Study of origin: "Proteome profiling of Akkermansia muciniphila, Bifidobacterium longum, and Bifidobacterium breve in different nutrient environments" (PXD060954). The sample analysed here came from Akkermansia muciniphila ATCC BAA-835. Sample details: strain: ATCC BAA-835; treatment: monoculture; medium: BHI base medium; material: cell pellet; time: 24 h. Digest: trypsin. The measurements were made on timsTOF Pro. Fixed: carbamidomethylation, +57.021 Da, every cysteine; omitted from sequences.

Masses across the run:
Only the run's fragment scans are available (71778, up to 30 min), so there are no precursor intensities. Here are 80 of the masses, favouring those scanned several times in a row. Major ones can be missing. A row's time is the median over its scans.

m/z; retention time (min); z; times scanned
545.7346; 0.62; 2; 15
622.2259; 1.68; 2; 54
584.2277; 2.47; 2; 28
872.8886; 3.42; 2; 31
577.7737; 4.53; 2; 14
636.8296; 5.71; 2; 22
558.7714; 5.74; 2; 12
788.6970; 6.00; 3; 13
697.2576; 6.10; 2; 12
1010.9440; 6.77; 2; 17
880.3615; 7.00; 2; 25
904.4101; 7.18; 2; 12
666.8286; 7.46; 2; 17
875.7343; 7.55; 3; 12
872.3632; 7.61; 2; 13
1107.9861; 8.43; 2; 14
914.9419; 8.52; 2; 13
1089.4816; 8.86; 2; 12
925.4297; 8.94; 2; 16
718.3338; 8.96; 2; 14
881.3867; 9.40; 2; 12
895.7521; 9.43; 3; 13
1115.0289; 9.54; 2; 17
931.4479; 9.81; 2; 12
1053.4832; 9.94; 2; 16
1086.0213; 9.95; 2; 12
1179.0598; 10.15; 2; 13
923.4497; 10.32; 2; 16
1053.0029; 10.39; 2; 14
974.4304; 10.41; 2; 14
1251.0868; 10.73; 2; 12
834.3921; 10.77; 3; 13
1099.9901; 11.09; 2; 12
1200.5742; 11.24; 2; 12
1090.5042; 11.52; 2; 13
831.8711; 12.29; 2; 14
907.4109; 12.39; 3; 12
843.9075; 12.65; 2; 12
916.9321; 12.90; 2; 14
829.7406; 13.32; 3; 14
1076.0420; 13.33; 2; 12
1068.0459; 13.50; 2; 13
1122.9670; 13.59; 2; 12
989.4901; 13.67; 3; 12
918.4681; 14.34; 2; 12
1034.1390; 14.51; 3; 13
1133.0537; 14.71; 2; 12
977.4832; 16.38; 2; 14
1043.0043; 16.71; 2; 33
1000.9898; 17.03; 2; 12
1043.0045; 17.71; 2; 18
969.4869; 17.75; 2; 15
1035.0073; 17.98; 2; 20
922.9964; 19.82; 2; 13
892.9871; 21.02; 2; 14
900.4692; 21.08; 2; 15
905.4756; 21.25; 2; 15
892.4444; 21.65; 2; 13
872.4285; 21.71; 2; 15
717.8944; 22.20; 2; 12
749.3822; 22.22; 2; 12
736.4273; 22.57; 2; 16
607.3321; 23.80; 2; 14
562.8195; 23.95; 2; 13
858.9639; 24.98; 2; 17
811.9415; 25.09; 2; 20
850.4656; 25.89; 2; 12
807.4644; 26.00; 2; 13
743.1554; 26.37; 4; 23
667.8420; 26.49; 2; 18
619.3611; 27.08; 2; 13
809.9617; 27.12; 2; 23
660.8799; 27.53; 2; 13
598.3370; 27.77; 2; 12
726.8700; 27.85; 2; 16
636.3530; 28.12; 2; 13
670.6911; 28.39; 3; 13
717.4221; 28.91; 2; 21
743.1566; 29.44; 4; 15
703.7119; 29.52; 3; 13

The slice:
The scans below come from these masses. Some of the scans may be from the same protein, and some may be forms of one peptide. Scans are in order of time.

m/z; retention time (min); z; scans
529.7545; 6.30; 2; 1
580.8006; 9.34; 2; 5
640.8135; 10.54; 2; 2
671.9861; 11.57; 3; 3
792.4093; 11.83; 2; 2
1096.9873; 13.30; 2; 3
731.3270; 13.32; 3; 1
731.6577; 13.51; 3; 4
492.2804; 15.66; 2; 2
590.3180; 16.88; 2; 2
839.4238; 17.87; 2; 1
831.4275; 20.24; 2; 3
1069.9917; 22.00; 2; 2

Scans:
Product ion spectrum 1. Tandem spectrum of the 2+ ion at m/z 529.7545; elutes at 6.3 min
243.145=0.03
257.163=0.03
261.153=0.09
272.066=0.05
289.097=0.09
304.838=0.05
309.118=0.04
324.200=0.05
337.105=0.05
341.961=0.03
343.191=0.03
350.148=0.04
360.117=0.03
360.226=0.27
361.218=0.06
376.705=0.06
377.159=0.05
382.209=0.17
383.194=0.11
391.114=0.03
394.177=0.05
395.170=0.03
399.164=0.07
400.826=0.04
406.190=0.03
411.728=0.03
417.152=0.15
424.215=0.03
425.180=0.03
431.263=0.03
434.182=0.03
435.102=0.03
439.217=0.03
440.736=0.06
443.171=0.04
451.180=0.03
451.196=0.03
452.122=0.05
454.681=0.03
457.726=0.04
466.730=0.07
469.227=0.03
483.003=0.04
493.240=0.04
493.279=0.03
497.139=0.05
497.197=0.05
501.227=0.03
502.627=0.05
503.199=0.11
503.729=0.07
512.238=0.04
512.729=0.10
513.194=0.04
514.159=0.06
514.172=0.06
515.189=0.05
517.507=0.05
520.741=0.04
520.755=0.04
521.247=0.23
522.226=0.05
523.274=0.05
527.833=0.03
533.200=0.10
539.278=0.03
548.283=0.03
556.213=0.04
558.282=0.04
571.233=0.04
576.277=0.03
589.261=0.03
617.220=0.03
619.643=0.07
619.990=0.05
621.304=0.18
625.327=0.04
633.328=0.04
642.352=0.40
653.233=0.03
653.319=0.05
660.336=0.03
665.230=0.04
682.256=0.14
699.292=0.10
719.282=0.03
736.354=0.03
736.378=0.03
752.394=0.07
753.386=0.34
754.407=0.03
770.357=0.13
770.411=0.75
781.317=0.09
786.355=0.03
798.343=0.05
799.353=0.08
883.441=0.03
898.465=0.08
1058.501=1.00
Fragment assignments: 1058.501 [prec], 770.411 [y(7)], 642.352 [y(6)], 753.386 [y(7)-NH3], 360.226 [y(3)], 521.247 [prec-NH3 2+], 382.209 [internal NPAV], 417.152 [b(3)], 682.256 [b(6)-NH3], 770.357 [a(7)], 699.292 [b(6)], 261.153 [y(2)], 289.097 [b(2)], 781.317 [b(7)-NH3], 898.465 [y(8)], 514.172 [b(4)-NH3], 272.066 [b(2)-NH3], 798.343 [b(7)], 625.327 [y(6)-NH3], 520.755 [prec-H2O 2+], 513.194 [b(4)-H2O], 343.191 [y(3)-NH3], 243.145 [y(2)-H2O], 431.263 [y(4)]
Peptide call: CQQNPAVNK
Probability: 99%

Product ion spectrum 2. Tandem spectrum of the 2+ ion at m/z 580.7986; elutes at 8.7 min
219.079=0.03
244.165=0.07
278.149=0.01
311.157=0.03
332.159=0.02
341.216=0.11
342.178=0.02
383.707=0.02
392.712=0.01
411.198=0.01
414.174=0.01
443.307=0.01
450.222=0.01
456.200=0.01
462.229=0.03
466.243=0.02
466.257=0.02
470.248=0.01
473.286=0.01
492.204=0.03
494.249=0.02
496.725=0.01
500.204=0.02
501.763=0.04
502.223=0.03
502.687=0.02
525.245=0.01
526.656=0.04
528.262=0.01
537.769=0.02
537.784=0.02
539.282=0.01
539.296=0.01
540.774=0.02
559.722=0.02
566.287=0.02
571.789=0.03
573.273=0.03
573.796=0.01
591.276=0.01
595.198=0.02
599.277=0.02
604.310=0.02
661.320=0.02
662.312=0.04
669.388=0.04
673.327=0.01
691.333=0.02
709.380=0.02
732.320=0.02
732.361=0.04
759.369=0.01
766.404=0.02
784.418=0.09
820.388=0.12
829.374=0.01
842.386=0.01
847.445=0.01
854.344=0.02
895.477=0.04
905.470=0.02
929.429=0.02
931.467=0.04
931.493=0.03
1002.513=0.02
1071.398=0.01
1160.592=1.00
Fragment assignments: 1160.592 [prec], 820.388 [b(8)], 341.216 [y(3)], 784.418 [y(7)], 244.165 [y(2)], 501.763 [y(9) 2+], 669.388 [y(6)], 462.229 [internal AFDK], 571.789 [prec-H2O 2+], 931.493 [y(8)], 492.204 [b(5)], 1002.513 [y(9)], 691.333 [b(7)], 383.707 [y(7)-H2O 2+], 766.404 [y(7)-H2O], 466.243 [y(8) 2+], 392.712 [y(7) 2+], 450.222 [b(9)-H2O 2+], 673.327 [b(7)-H2O], 470.248 [y(4)]
Peptide call: SAAFDKAEPPK
Probability: 99%

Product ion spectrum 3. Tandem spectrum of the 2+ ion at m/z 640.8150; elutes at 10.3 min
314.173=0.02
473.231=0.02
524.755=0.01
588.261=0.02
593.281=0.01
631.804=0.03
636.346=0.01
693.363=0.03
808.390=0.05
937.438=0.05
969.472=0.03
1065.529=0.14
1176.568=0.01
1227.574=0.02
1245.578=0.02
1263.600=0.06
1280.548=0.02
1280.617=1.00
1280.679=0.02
Fragment assignments: 1280.617 [prec], 1065.529 [y(9)], 808.390 [y(7)], 937.438 [y(8)], 631.804 [prec-H2O 2+], 693.363 [y(6)], 588.261 [b(5)], 473.231 [b(4)], 1176.568 [y(10)-NH3], 636.346 [y(5)], 524.755 [y(9)-NH3 2+]
Peptide call: SQKEDGSIFNR
Probability: 99%

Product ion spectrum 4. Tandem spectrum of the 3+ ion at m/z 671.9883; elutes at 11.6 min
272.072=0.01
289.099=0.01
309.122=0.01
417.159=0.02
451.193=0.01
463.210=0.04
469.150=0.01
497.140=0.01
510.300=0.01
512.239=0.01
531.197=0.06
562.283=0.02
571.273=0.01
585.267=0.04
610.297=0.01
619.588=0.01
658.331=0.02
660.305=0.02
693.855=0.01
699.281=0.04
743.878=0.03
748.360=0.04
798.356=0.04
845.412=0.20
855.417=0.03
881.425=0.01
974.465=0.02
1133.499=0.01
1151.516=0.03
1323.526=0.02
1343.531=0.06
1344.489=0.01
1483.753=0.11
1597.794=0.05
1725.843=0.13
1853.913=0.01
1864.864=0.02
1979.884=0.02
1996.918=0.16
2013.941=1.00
Against scan 1, this peptide measures about 955.45 Da heavier. Shared peaks include scan 1's b(2), b(3), b(6) and b(7). Shifted by that mass: scan 1's y(6) to 1597.794 (y(14) here), y(7) to 1725.843 (y(15) here), y(8) to 1853.913 (y(16) here).
Fragment assignments: 2013.941 [prec], 845.412 [y(7)], 1725.843 [y(15)], 1483.753 [y(13)], 531.197 [b(4)], 1597.794 [y(14)], 699.281 [b(6)], 463.210 [y(4)], 748.360 [y(6)], 798.356 [b(7)], 585.267 [b(10) 2+], 1151.516 [b(10)-H2O], 562.283 [y(5)], 417.159 [b(3)], 974.465 [y(8)], 658.331 [y(11) 2+], 289.099 [b(2)], 1853.913 [y(16)], 272.072 [b(2)-NH3], 693.855 [y(12) 2+], 510.300 [internal PAVNK], 512.239 [b(9)-NH3 2+]
Peptide call: CQQNPAVNKEPWVSNDK
Probability: 99%

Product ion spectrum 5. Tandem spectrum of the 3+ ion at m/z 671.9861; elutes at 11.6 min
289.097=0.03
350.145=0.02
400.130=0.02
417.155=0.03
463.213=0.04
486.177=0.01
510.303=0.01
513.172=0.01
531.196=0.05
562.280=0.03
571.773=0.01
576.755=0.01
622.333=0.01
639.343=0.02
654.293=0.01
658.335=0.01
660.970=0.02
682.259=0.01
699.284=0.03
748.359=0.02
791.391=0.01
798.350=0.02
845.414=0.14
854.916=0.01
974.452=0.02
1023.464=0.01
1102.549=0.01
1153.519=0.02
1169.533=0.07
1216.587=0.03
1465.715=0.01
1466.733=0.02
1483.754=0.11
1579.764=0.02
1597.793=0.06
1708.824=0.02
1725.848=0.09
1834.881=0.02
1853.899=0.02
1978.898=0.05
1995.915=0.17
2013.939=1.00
Same precursor as scan 4 and at about the same time. Shared peaks include that scan's y(6), y(7), y(8), y(11) 2+, y(13), y(14), y(15) and y(16).
Fragment assignments: 2013.939 [prec], 845.414 [y(7)], 1483.754 [y(13)], 1725.848 [y(15)], 1169.533 [b(10)], 1597.793 [y(14)], 531.196 [b(4)], 463.213 [y(4)], 417.155 [b(3)], 1216.587 [y(10)], 699.284 [b(6)], 289.097 [b(2)], 562.280 [y(5)], 1708.824 [y(15)-NH3], 974.452 [y(8)], 748.359 [y(6)], 1853.899 [y(16)], 798.350 [b(7)], 1579.764 [y(14)-H2O], 1466.733 [y(13)-NH3], 639.343 [internal PAVNKE], 400.130 [b(3)-NH3], 1102.549 [y(9)], 1023.464 [b(9)-NH3], 658.335 [y(11) 2+], 682.259 [b(6)-NH3], 576.755 [b(10)-NH3 2+], 854.916 [y(15)-NH3 2+], 510.303 [internal PAVNK]
Peptide call: CQQNPAVNKEPWVSNDK
Probability: 99%

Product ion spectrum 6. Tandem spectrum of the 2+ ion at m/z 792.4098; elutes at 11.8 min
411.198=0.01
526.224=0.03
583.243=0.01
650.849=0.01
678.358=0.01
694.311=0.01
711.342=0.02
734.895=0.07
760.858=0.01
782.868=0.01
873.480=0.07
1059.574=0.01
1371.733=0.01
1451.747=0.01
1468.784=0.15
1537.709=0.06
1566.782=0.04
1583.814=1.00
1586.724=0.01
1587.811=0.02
Fragment assignments: 1583.814 [prec], 1468.784 [y(13)], 873.480 [y(7)], 734.895 [y(13) 2+], 526.224 [b(5)], 711.342 [b(7)], 650.849 [y(11) 2+], 694.311 [b(7)-NH3], 1371.733 [y(12)], 583.243 [b(6)], 1451.747 [y(13)-NH3], 411.198 [internal PANQ]
Peptide call: DPANQGKPVPEYIR
Probability: 90%

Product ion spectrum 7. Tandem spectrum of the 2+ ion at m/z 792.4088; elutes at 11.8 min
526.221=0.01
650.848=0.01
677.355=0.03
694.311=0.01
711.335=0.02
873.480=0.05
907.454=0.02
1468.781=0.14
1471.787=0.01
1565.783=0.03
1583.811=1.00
Same precursor as scan 6 and at about the same time. The peaks in common include that scan's b(5), b(7), y(7), y(11) 2+ and y(13).
Fragment assignments: 1583.811 [prec], 1468.781 [y(13)], 873.480 [y(7)], 677.355 [y(5)], 711.335 [b(7)], 907.454 [b(9)], 526.221 [b(5)], 694.311 [b(7)-NH3], 650.848 [y(11) 2+]
Peptide call: DPANQGKPVPEYIR
Probability: 90%

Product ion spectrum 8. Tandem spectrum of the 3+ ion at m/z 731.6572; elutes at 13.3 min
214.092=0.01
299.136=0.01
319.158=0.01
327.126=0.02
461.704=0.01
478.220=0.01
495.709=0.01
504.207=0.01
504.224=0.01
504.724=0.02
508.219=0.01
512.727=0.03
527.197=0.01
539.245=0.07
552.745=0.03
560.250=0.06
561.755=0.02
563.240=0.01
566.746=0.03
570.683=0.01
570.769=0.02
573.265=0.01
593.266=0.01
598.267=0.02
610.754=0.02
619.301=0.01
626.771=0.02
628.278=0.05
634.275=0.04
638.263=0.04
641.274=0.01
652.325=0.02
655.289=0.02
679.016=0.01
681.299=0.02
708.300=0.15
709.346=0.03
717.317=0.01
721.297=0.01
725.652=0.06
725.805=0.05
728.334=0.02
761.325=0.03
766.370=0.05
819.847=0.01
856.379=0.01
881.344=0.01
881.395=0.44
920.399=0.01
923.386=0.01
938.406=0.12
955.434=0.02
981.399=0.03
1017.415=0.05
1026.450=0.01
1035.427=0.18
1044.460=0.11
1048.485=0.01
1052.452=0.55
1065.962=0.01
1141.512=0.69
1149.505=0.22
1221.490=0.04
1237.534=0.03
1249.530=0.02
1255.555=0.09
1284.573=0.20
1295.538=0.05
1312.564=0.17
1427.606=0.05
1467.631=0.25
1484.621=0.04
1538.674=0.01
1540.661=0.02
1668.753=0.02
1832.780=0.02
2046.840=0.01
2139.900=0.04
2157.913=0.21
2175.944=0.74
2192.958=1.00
Fragment assignments: 2192.958 [prec], 1141.512 [y(11)], 1052.452 [b(9)], 881.395 [y(9)], 1467.631 [y(14)], 1149.505 [b(10)], 1284.573 [a(11)], 1035.427 [b(9)-NH3], 1312.564 [b(11)], 938.406 [b(8)], 1044.460 [y(10)], 1255.555 [y(12)], 539.245 [y(5)], 725.652 [prec-H2O 3+], 725.805 [y(14)-NH3 2+], 1427.606 [b(12)], 1295.538 [b(11)-NH3], 766.370 [y(8)], 628.278 [y(12) 2+], 1484.621 [b(13)], 638.263 [b(5)-NH3], 566.746 [b(10)-NH3 2+], 709.346 [y(7)], 1237.534 [y(12)-H2O], 761.325 [y(15)-NH3 2+], 655.289 [b(5)], 327.126 [internal PDN], 652.325 [y(6)], 319.158 [y(3)], 508.219 [b(4)], 1538.674 [y(15)], 2046.840 [b(19)], 856.379 [b(16) 2+], 920.399 [b(8)-H2O], 1026.450 [y(10)-H2O]
Peptide call: QQNHFAPDNPYN[Deamidated]GGIGYGDK
Probability: 99%

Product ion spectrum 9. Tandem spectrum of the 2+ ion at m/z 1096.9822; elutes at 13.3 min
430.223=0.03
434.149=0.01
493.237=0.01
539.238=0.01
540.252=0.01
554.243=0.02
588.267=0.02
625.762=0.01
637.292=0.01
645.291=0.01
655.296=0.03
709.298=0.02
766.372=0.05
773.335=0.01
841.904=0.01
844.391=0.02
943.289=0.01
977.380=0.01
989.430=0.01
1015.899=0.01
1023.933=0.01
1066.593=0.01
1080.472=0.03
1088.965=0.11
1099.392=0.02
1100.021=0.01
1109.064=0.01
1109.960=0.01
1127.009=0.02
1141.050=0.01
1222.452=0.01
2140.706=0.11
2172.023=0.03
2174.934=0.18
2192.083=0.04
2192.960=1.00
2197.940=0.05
The same neutral mass as scan 8, at another charge and at about the same time. Shared peaks include scan 8's b(5), y(5) and y(8).
Fragment assignments: 2192.960 [prec], 766.372 [y(8)], 655.296 [b(5)], 709.298 [b(6)-NH3], 539.238 [y(5)], 1023.933 [b(19) 2+], 637.292 [b(5)-H2O]
Peptide call: QQNHFAPDNPYN[Deamidated]GGIGYGDK
Probability: 50%

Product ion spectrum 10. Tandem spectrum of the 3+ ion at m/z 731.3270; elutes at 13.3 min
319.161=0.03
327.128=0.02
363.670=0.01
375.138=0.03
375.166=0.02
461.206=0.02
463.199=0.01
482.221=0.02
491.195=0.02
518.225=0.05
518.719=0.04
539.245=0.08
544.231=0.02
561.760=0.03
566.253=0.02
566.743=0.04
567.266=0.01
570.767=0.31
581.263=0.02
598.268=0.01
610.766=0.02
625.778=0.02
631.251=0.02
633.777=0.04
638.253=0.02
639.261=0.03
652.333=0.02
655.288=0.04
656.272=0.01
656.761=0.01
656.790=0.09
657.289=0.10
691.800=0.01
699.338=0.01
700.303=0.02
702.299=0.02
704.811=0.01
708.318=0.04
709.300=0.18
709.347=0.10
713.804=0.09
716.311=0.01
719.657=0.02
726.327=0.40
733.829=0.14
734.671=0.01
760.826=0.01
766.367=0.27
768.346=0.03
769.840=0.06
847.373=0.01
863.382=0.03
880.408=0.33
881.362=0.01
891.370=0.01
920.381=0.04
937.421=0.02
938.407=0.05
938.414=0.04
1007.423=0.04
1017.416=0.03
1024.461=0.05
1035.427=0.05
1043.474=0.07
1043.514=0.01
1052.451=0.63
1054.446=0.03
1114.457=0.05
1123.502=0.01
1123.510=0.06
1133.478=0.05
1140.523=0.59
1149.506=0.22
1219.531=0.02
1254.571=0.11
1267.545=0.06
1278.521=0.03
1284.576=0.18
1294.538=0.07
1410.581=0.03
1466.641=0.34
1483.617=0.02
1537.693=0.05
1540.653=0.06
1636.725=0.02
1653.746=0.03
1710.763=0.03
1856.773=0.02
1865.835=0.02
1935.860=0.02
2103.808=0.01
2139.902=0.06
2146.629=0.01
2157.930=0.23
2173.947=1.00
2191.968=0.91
Compared with scan 8, the neutral mass is about 0.99 Da lighter. Shared peaks include scan 8's b(8), b(9), b(10), y(3), y(5), y(6), y(7) and y(8). Shifted by that mass: that scan's b(13) to 1483.617, y(9) to 880.408, y(10) to 1043.474, y(11) to 1140.523, y(12) to 1254.571.
Fragment assignments: 2191.968 [prec], 1052.451 [b(9)], 1140.523 [y(11)], 726.327 [b(6)], 1466.641 [y(14)], 880.408 [y(9)], 570.767 [y(11) 2+], 766.367 [y(8)], 1149.506 [b(10)], 709.300 [b(6)-NH3], 733.829 [y(14) 2+], 1254.571 [y(12)], 657.289 [b(11) 2+ M+1], 709.347 [y(7)], 713.804 [b(12) 2+], 656.790 [b(11) 2+], 539.245 [y(5)], 1294.538 [b(11)-H2O], 1043.474 [y(10)], 1540.653 [b(14)], 518.225 [b(9)-NH3 2+], 1537.693 [y(15)], 1035.427 [b(9)-NH3], 1024.461 [a(9)], 938.414 [b(8)], 566.743 [b(10)-NH3 2+], 655.288 [b(5)], 708.318 [b(6)-H2O], 1653.746 [b(15)], 1710.763 [b(16)], 319.161 [y(3)], 863.382 [y(9)-NH3], 561.760 [y(11)-H2O 2+], 491.195 [b(4)-NH3], 1483.617 [b(13)], 1935.860 [y(18)], 327.128 [internal PDN], 375.166 [internal NPY], 482.221 [y(4)], 652.333 [y(6)], 566.253 [b(10)-H2O 2+], 937.421 [b(17) 2+], 1636.725 [b(15)-NH3], 1856.773 [b(17)-NH3], 704.811 [b(12)-H2O 2+], 847.373 [b(16)-NH3 2+], 1123.502 [y(11)-NH3], 363.670 [b(6) 2+], 760.826 [y(15)-NH3 2+]
Peptide call: QQNHFAPDNPYNGGIGYGDK
Probability: 99%

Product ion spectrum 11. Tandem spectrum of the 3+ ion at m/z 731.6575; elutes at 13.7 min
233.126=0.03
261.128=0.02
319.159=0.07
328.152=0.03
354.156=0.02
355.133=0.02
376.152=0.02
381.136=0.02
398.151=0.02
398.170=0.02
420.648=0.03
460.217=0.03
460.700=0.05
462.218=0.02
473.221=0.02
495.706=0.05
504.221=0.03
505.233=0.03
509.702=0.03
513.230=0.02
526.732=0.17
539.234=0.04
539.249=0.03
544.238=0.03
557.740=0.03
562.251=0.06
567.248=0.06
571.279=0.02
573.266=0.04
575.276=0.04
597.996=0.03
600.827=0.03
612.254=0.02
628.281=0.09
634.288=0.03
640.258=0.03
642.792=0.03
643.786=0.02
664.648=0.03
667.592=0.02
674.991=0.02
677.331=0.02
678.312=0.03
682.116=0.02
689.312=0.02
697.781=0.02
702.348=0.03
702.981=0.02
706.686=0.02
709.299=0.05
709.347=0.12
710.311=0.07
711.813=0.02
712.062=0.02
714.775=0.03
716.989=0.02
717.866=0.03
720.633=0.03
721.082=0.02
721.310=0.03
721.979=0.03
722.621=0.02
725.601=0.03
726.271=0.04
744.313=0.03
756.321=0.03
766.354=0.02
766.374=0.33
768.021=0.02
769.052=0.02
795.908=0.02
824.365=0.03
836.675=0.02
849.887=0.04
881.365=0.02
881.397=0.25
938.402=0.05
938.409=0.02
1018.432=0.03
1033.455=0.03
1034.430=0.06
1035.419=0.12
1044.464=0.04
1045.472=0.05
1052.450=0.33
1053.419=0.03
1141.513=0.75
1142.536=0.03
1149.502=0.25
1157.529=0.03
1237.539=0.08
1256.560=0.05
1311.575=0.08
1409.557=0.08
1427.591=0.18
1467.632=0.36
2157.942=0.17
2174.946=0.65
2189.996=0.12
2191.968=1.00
The same precursor as scan 8 and at about the same time. Recurring here: that scan's y(5), y(7), y(8), y(9), y(10), y(11), y(12) 2+ and y(14).
Fragment assignments: 1141.513 [y(11)], 1467.632 [y(14)], 766.374 [y(8)], 1052.450 [b(9)], 1149.502 [b(10)], 881.397 [y(9)], 1427.591 [b(12)], 526.732 [b(9) 2+], 709.347 [y(7)], 1035.419 [b(9)-NH3], 628.281 [y(12) 2+], 1237.539 [y(12)-H2O], 319.159 [y(3)], 562.251 [y(11)-H2O 2+], 460.700 [b(8)-H2O 2+], 709.299 [b(6)-NH3], 1045.472 [y(10) M+1], 1044.464 [y(10)], 539.249 [y(5)], 328.152 [b(5) 2+], 376.152 [internal PYN[Deamidated]], 938.409 [b(8)]
Peptide call: QQNHFAPDNPYN[Deamidated]GGIGYGDK
Probability: 99%

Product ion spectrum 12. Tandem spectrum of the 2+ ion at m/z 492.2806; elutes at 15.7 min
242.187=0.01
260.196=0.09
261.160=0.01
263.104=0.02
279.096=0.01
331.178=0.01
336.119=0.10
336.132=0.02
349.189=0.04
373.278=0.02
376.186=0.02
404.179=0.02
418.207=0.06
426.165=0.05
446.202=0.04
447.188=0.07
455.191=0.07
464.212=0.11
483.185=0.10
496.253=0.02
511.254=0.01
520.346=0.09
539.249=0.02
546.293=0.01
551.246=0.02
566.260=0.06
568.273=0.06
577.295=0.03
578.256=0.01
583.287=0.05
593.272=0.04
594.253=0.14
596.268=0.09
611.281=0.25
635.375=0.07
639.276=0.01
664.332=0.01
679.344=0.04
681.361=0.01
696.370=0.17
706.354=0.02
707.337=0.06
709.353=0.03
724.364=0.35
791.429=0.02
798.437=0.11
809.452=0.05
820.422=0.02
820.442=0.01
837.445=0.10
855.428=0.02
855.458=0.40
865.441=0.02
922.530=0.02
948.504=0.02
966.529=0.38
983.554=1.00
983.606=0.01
Fragment assignments: 983.554 [prec], 855.458 [y(7)], 724.364 [b(6)], 611.281 [b(5)], 696.370 [a(6)], 594.253 [b(5)-NH3], 464.212 [b(4)], 798.437 [y(6)], 837.445 [b(7)], 483.185 [internal GYDF], 336.119 [internal GYD], 260.196 [y(2)], 520.346 [y(4)], 447.188 [b(4)-NH3], 635.375 [y(5)], 707.337 [b(6)-NH3], 426.165 [internal YDF], 583.287 [a(5)], 809.452 [a(7)], 446.202 [b(4)-H2O], 593.272 [b(5)-H2O], 349.189 [b(3)], 539.249 [internal YDFI], 373.278 [y(3)], 820.422 [b(7)-NH3], 376.186 [internal DFI], 706.354 [b(6)-H2O], 263.104 [internal DF], 242.187 [y(2)-H2O], 279.096 [internal YD], 331.178 [b(3)-H2O], 261.160 [internal FI]
Peptide call: KGYDFILK
Probability: 99%

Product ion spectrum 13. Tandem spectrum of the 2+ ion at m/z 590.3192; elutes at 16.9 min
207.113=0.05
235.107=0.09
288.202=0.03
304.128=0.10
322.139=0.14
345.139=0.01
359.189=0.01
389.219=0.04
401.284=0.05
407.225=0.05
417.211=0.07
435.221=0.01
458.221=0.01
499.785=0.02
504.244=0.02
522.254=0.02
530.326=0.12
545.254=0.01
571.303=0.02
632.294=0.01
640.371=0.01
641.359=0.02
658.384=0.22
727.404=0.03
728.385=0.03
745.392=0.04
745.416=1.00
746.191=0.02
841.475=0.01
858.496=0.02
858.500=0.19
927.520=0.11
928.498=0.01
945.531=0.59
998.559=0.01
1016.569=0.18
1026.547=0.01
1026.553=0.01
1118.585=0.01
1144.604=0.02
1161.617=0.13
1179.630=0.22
Fragment assignments: 745.416 [y(6)], 945.531 [y(8)], 1179.630 [prec], 658.384 [y(5)], 858.500 [y(7)], 1016.569 [y(9)], 322.139 [b(3)], 530.326 [y(4)], 927.520 [y(8)-H2O], 304.128 [b(3)-H2O], 235.107 [b(2)], 417.211 [b(4)-H2O], 207.113 [a(2)], 401.284 [y(3)], 407.225 [a(4)], 288.202 [y(2)], 728.385 [y(6)-NH3], 727.404 [y(6)-H2O], 504.244 [b(5)-H2O], 499.785 [y(9)-H2O 2+], 641.359 [y(5)-NH3], 522.254 [b(5)], 359.189 [internal ASIS], 998.559 [y(9)-H2O], 435.221 [b(4)], 345.139 [internal SQE], 458.221 [internal ISQE], 640.371 [y(5)-H2O], 928.498 [y(8)-NH3], 841.475 [y(7)-NH3]
Peptide call: YASISQEILR
Probability: 99%

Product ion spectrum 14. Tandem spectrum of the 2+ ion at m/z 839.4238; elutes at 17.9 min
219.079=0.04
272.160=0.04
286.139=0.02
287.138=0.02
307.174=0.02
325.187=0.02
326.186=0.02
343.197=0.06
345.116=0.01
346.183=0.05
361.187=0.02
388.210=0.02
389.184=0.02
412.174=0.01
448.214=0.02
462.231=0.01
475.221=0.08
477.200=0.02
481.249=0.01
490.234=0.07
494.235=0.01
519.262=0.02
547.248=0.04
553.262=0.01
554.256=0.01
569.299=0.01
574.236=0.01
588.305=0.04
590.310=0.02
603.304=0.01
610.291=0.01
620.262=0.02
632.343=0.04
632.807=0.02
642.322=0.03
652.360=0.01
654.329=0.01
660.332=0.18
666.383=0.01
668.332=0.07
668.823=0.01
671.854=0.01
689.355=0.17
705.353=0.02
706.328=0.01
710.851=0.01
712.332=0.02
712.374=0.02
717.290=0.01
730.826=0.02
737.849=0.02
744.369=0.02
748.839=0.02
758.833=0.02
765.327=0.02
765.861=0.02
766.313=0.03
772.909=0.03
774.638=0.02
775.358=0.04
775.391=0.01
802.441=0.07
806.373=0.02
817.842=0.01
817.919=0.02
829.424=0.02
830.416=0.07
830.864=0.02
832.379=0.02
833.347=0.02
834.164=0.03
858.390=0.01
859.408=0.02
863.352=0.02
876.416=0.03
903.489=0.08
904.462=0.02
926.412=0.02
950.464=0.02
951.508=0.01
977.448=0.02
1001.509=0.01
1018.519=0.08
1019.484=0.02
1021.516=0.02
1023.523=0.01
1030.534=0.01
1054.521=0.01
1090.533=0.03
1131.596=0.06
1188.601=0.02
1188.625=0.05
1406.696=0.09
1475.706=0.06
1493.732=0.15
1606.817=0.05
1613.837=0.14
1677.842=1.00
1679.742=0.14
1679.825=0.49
Fragment assignments: 1677.842 [prec], 660.332 [b(7)], 689.355 [y(6)], 1493.732 [y(14)], 1406.696 [y(13)], 903.489 [y(8)], 1018.519 [y(9)], 475.221 [y(4)], 668.332 [y(12) 2+], 830.416 [prec-H2O 2+], 802.441 [y(7)], 490.234 [b(5)], 1475.706 [y(14)-H2O], 1131.596 [y(10)], 343.197 [b(4)], 1188.625 [y(11)], 1606.817 [y(15)], 346.183 [y(3)], 547.248 [b(6)], 775.358 [b(8)], 632.343 [a(7)], 272.160 [b(3)], 588.305 [y(5)], 642.322 [b(7)-H2O], 876.416 [b(9)], 1090.533 [b(11)], 389.184 [internal AM[Oxidation]GI], 325.187 [b(4)-H2O], 519.262 [a(6)], 286.139 [internal GID], 858.390 [b(9)-H2O], 1001.509 [y(9)-NH3]
Peptide call: ALSAM[Oxidation]GIDTLTLENGR
Probability: 99%

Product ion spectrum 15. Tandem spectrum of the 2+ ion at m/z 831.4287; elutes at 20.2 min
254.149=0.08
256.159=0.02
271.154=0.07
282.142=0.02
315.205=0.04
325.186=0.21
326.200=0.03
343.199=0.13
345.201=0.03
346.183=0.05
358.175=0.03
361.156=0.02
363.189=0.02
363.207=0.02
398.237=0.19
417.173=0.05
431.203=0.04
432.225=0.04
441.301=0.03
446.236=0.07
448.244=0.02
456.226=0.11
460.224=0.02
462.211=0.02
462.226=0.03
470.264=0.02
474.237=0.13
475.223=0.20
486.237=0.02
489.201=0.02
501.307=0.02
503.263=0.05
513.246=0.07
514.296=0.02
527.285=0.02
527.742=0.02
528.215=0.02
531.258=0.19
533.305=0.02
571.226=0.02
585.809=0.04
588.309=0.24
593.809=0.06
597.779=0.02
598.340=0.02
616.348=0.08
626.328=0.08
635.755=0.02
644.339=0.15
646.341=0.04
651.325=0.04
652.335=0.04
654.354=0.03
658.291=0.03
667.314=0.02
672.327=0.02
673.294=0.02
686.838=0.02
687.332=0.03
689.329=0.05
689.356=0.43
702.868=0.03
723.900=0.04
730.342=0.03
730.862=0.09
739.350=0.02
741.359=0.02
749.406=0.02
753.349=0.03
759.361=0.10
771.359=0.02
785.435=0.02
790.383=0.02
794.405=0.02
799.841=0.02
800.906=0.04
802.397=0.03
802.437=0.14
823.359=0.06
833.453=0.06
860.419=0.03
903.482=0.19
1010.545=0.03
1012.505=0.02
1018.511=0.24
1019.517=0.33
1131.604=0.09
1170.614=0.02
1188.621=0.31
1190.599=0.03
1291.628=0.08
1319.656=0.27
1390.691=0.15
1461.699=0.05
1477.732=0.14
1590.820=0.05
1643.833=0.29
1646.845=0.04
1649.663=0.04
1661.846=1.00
Against scan 14, this peptide measures about 15.99 Da lighter. Shared peaks include scan 14's y(4), y(5), y(6), y(7), y(8), y(9), y(10) and y(11). Moved by the same mass: that scan's b(5) to 474.237, b(6) to 531.258, b(7) to 644.339, b(8) to 759.361, b(9) to 860.419.
Fragment assignments: 1661.846 [prec], 689.356 [y(6)], 1188.621 [y(11)], 1319.656 [y(12)], 1018.511 [y(9)], 588.309 [y(5)], 325.186 [b(4)-H2O], 475.223 [y(4)], 531.258 [b(6)], 903.482 [y(8)], 644.339 [b(7)], 1390.691 [y(13)], 1477.732 [y(14)], 802.437 [y(7)], 343.199 [b(4)], 474.237 [b(5)], 456.226 [b(5)-H2O], 759.361 [b(8)], 730.862 [y(14)-NH3 2+], 1131.604 [y(10)], 254.149 [b(3)-H2O], 616.348 [a(7)], 626.328 [b(7)-H2O], 513.246 [b(6)-H2O], 1590.820 [y(15)], 346.183 [y(3)], 503.263 [a(6)], 651.325 [y(12)-H2O 2+], 585.809 [y(11)-H2O 2+], 860.419 [b(9)], 687.332 [y(13)-NH3 2+], 672.327 [y(6)-NH3], 741.359 [b(8)-H2O], 1170.614 [y(11)-H2O], 686.838 [y(13)-H2O 2+]
Peptide call: ALSAMGIDTLTLENGR
Probability: 99%

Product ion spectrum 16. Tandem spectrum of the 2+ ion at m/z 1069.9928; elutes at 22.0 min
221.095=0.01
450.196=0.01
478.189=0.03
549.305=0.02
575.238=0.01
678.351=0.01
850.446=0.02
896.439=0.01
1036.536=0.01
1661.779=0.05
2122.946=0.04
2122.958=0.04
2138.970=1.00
Fragment assignments: 2138.970 [prec], 1661.779 [y(14)], 478.189 [b(4)], 850.446 [y(7)], 549.305 [y(4)], 221.095 [b(2)], 575.238 [b(5)], 678.351 [y(5)], 450.196 [a(4)]
Peptide call: YGEQPDLDWNAATEFINR
Probability: 90%

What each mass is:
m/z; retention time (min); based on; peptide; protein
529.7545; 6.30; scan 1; CQQNPAVNK; Cycloartenol synthase-like protein (B2UNZ3)
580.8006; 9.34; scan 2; SAAFDKAEPPK; Cycloartenol synthase-like protein (B2UNZ3)
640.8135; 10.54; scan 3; SQKEDGSIFNR; Cycloartenol synthase-like protein (B2UNZ3)
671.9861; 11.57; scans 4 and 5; CQQNPAVNKEPWVSNDK; Cycloartenol synthase-like protein (B2UNZ3)
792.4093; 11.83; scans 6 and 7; DPANQGKPVPEYIR; Cycloartenol synthase-like protein (B2UNZ3)
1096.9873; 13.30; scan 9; QQNHFAPDNPYN[Deamidated]GGIGYGDK (uncertain); Cycloartenol synthase-like protein (B2UNZ3), if the peptide is right
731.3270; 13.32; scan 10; QQNHFAPDNPYNGGIGYGDK; Cycloartenol synthase-like protein (B2UNZ3)
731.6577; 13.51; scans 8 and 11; QQNHFAPDNPYN[Deamidated]GGIGYGDK; Cycloartenol synthase-like protein (B2UNZ3)
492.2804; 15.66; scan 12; KGYDFILK; Cycloartenol synthase-like protein (B2UNZ3)
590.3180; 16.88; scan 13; YASISQEILR; Cycloartenol synthase-like protein (B2UNZ3)
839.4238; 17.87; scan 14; ALSAM[Oxidation]GIDTLTLENGR; Cycloartenol synthase-like protein (B2UNZ3)
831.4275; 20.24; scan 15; ALSAMGIDTLTLENGR; Cycloartenol synthase-like protein (B2UNZ3)
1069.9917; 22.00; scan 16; YGEQPDLDWNAATEFINR; Cycloartenol synthase-like protein (B2UNZ3)

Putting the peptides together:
- Scans 1, 2, 3, 4, 5, 6, 7, 8, 10, 11, 12, 13, 14, 15 and 16: 10 peptides of Cycloartenol synthase-like protein (Amuc_0525, B2UNZ3). These scans cover residues 36-45, 83-115, 151-170, 200-234, 254-264 and 323-338 of its 392 residues. Scan 9 may belong here too.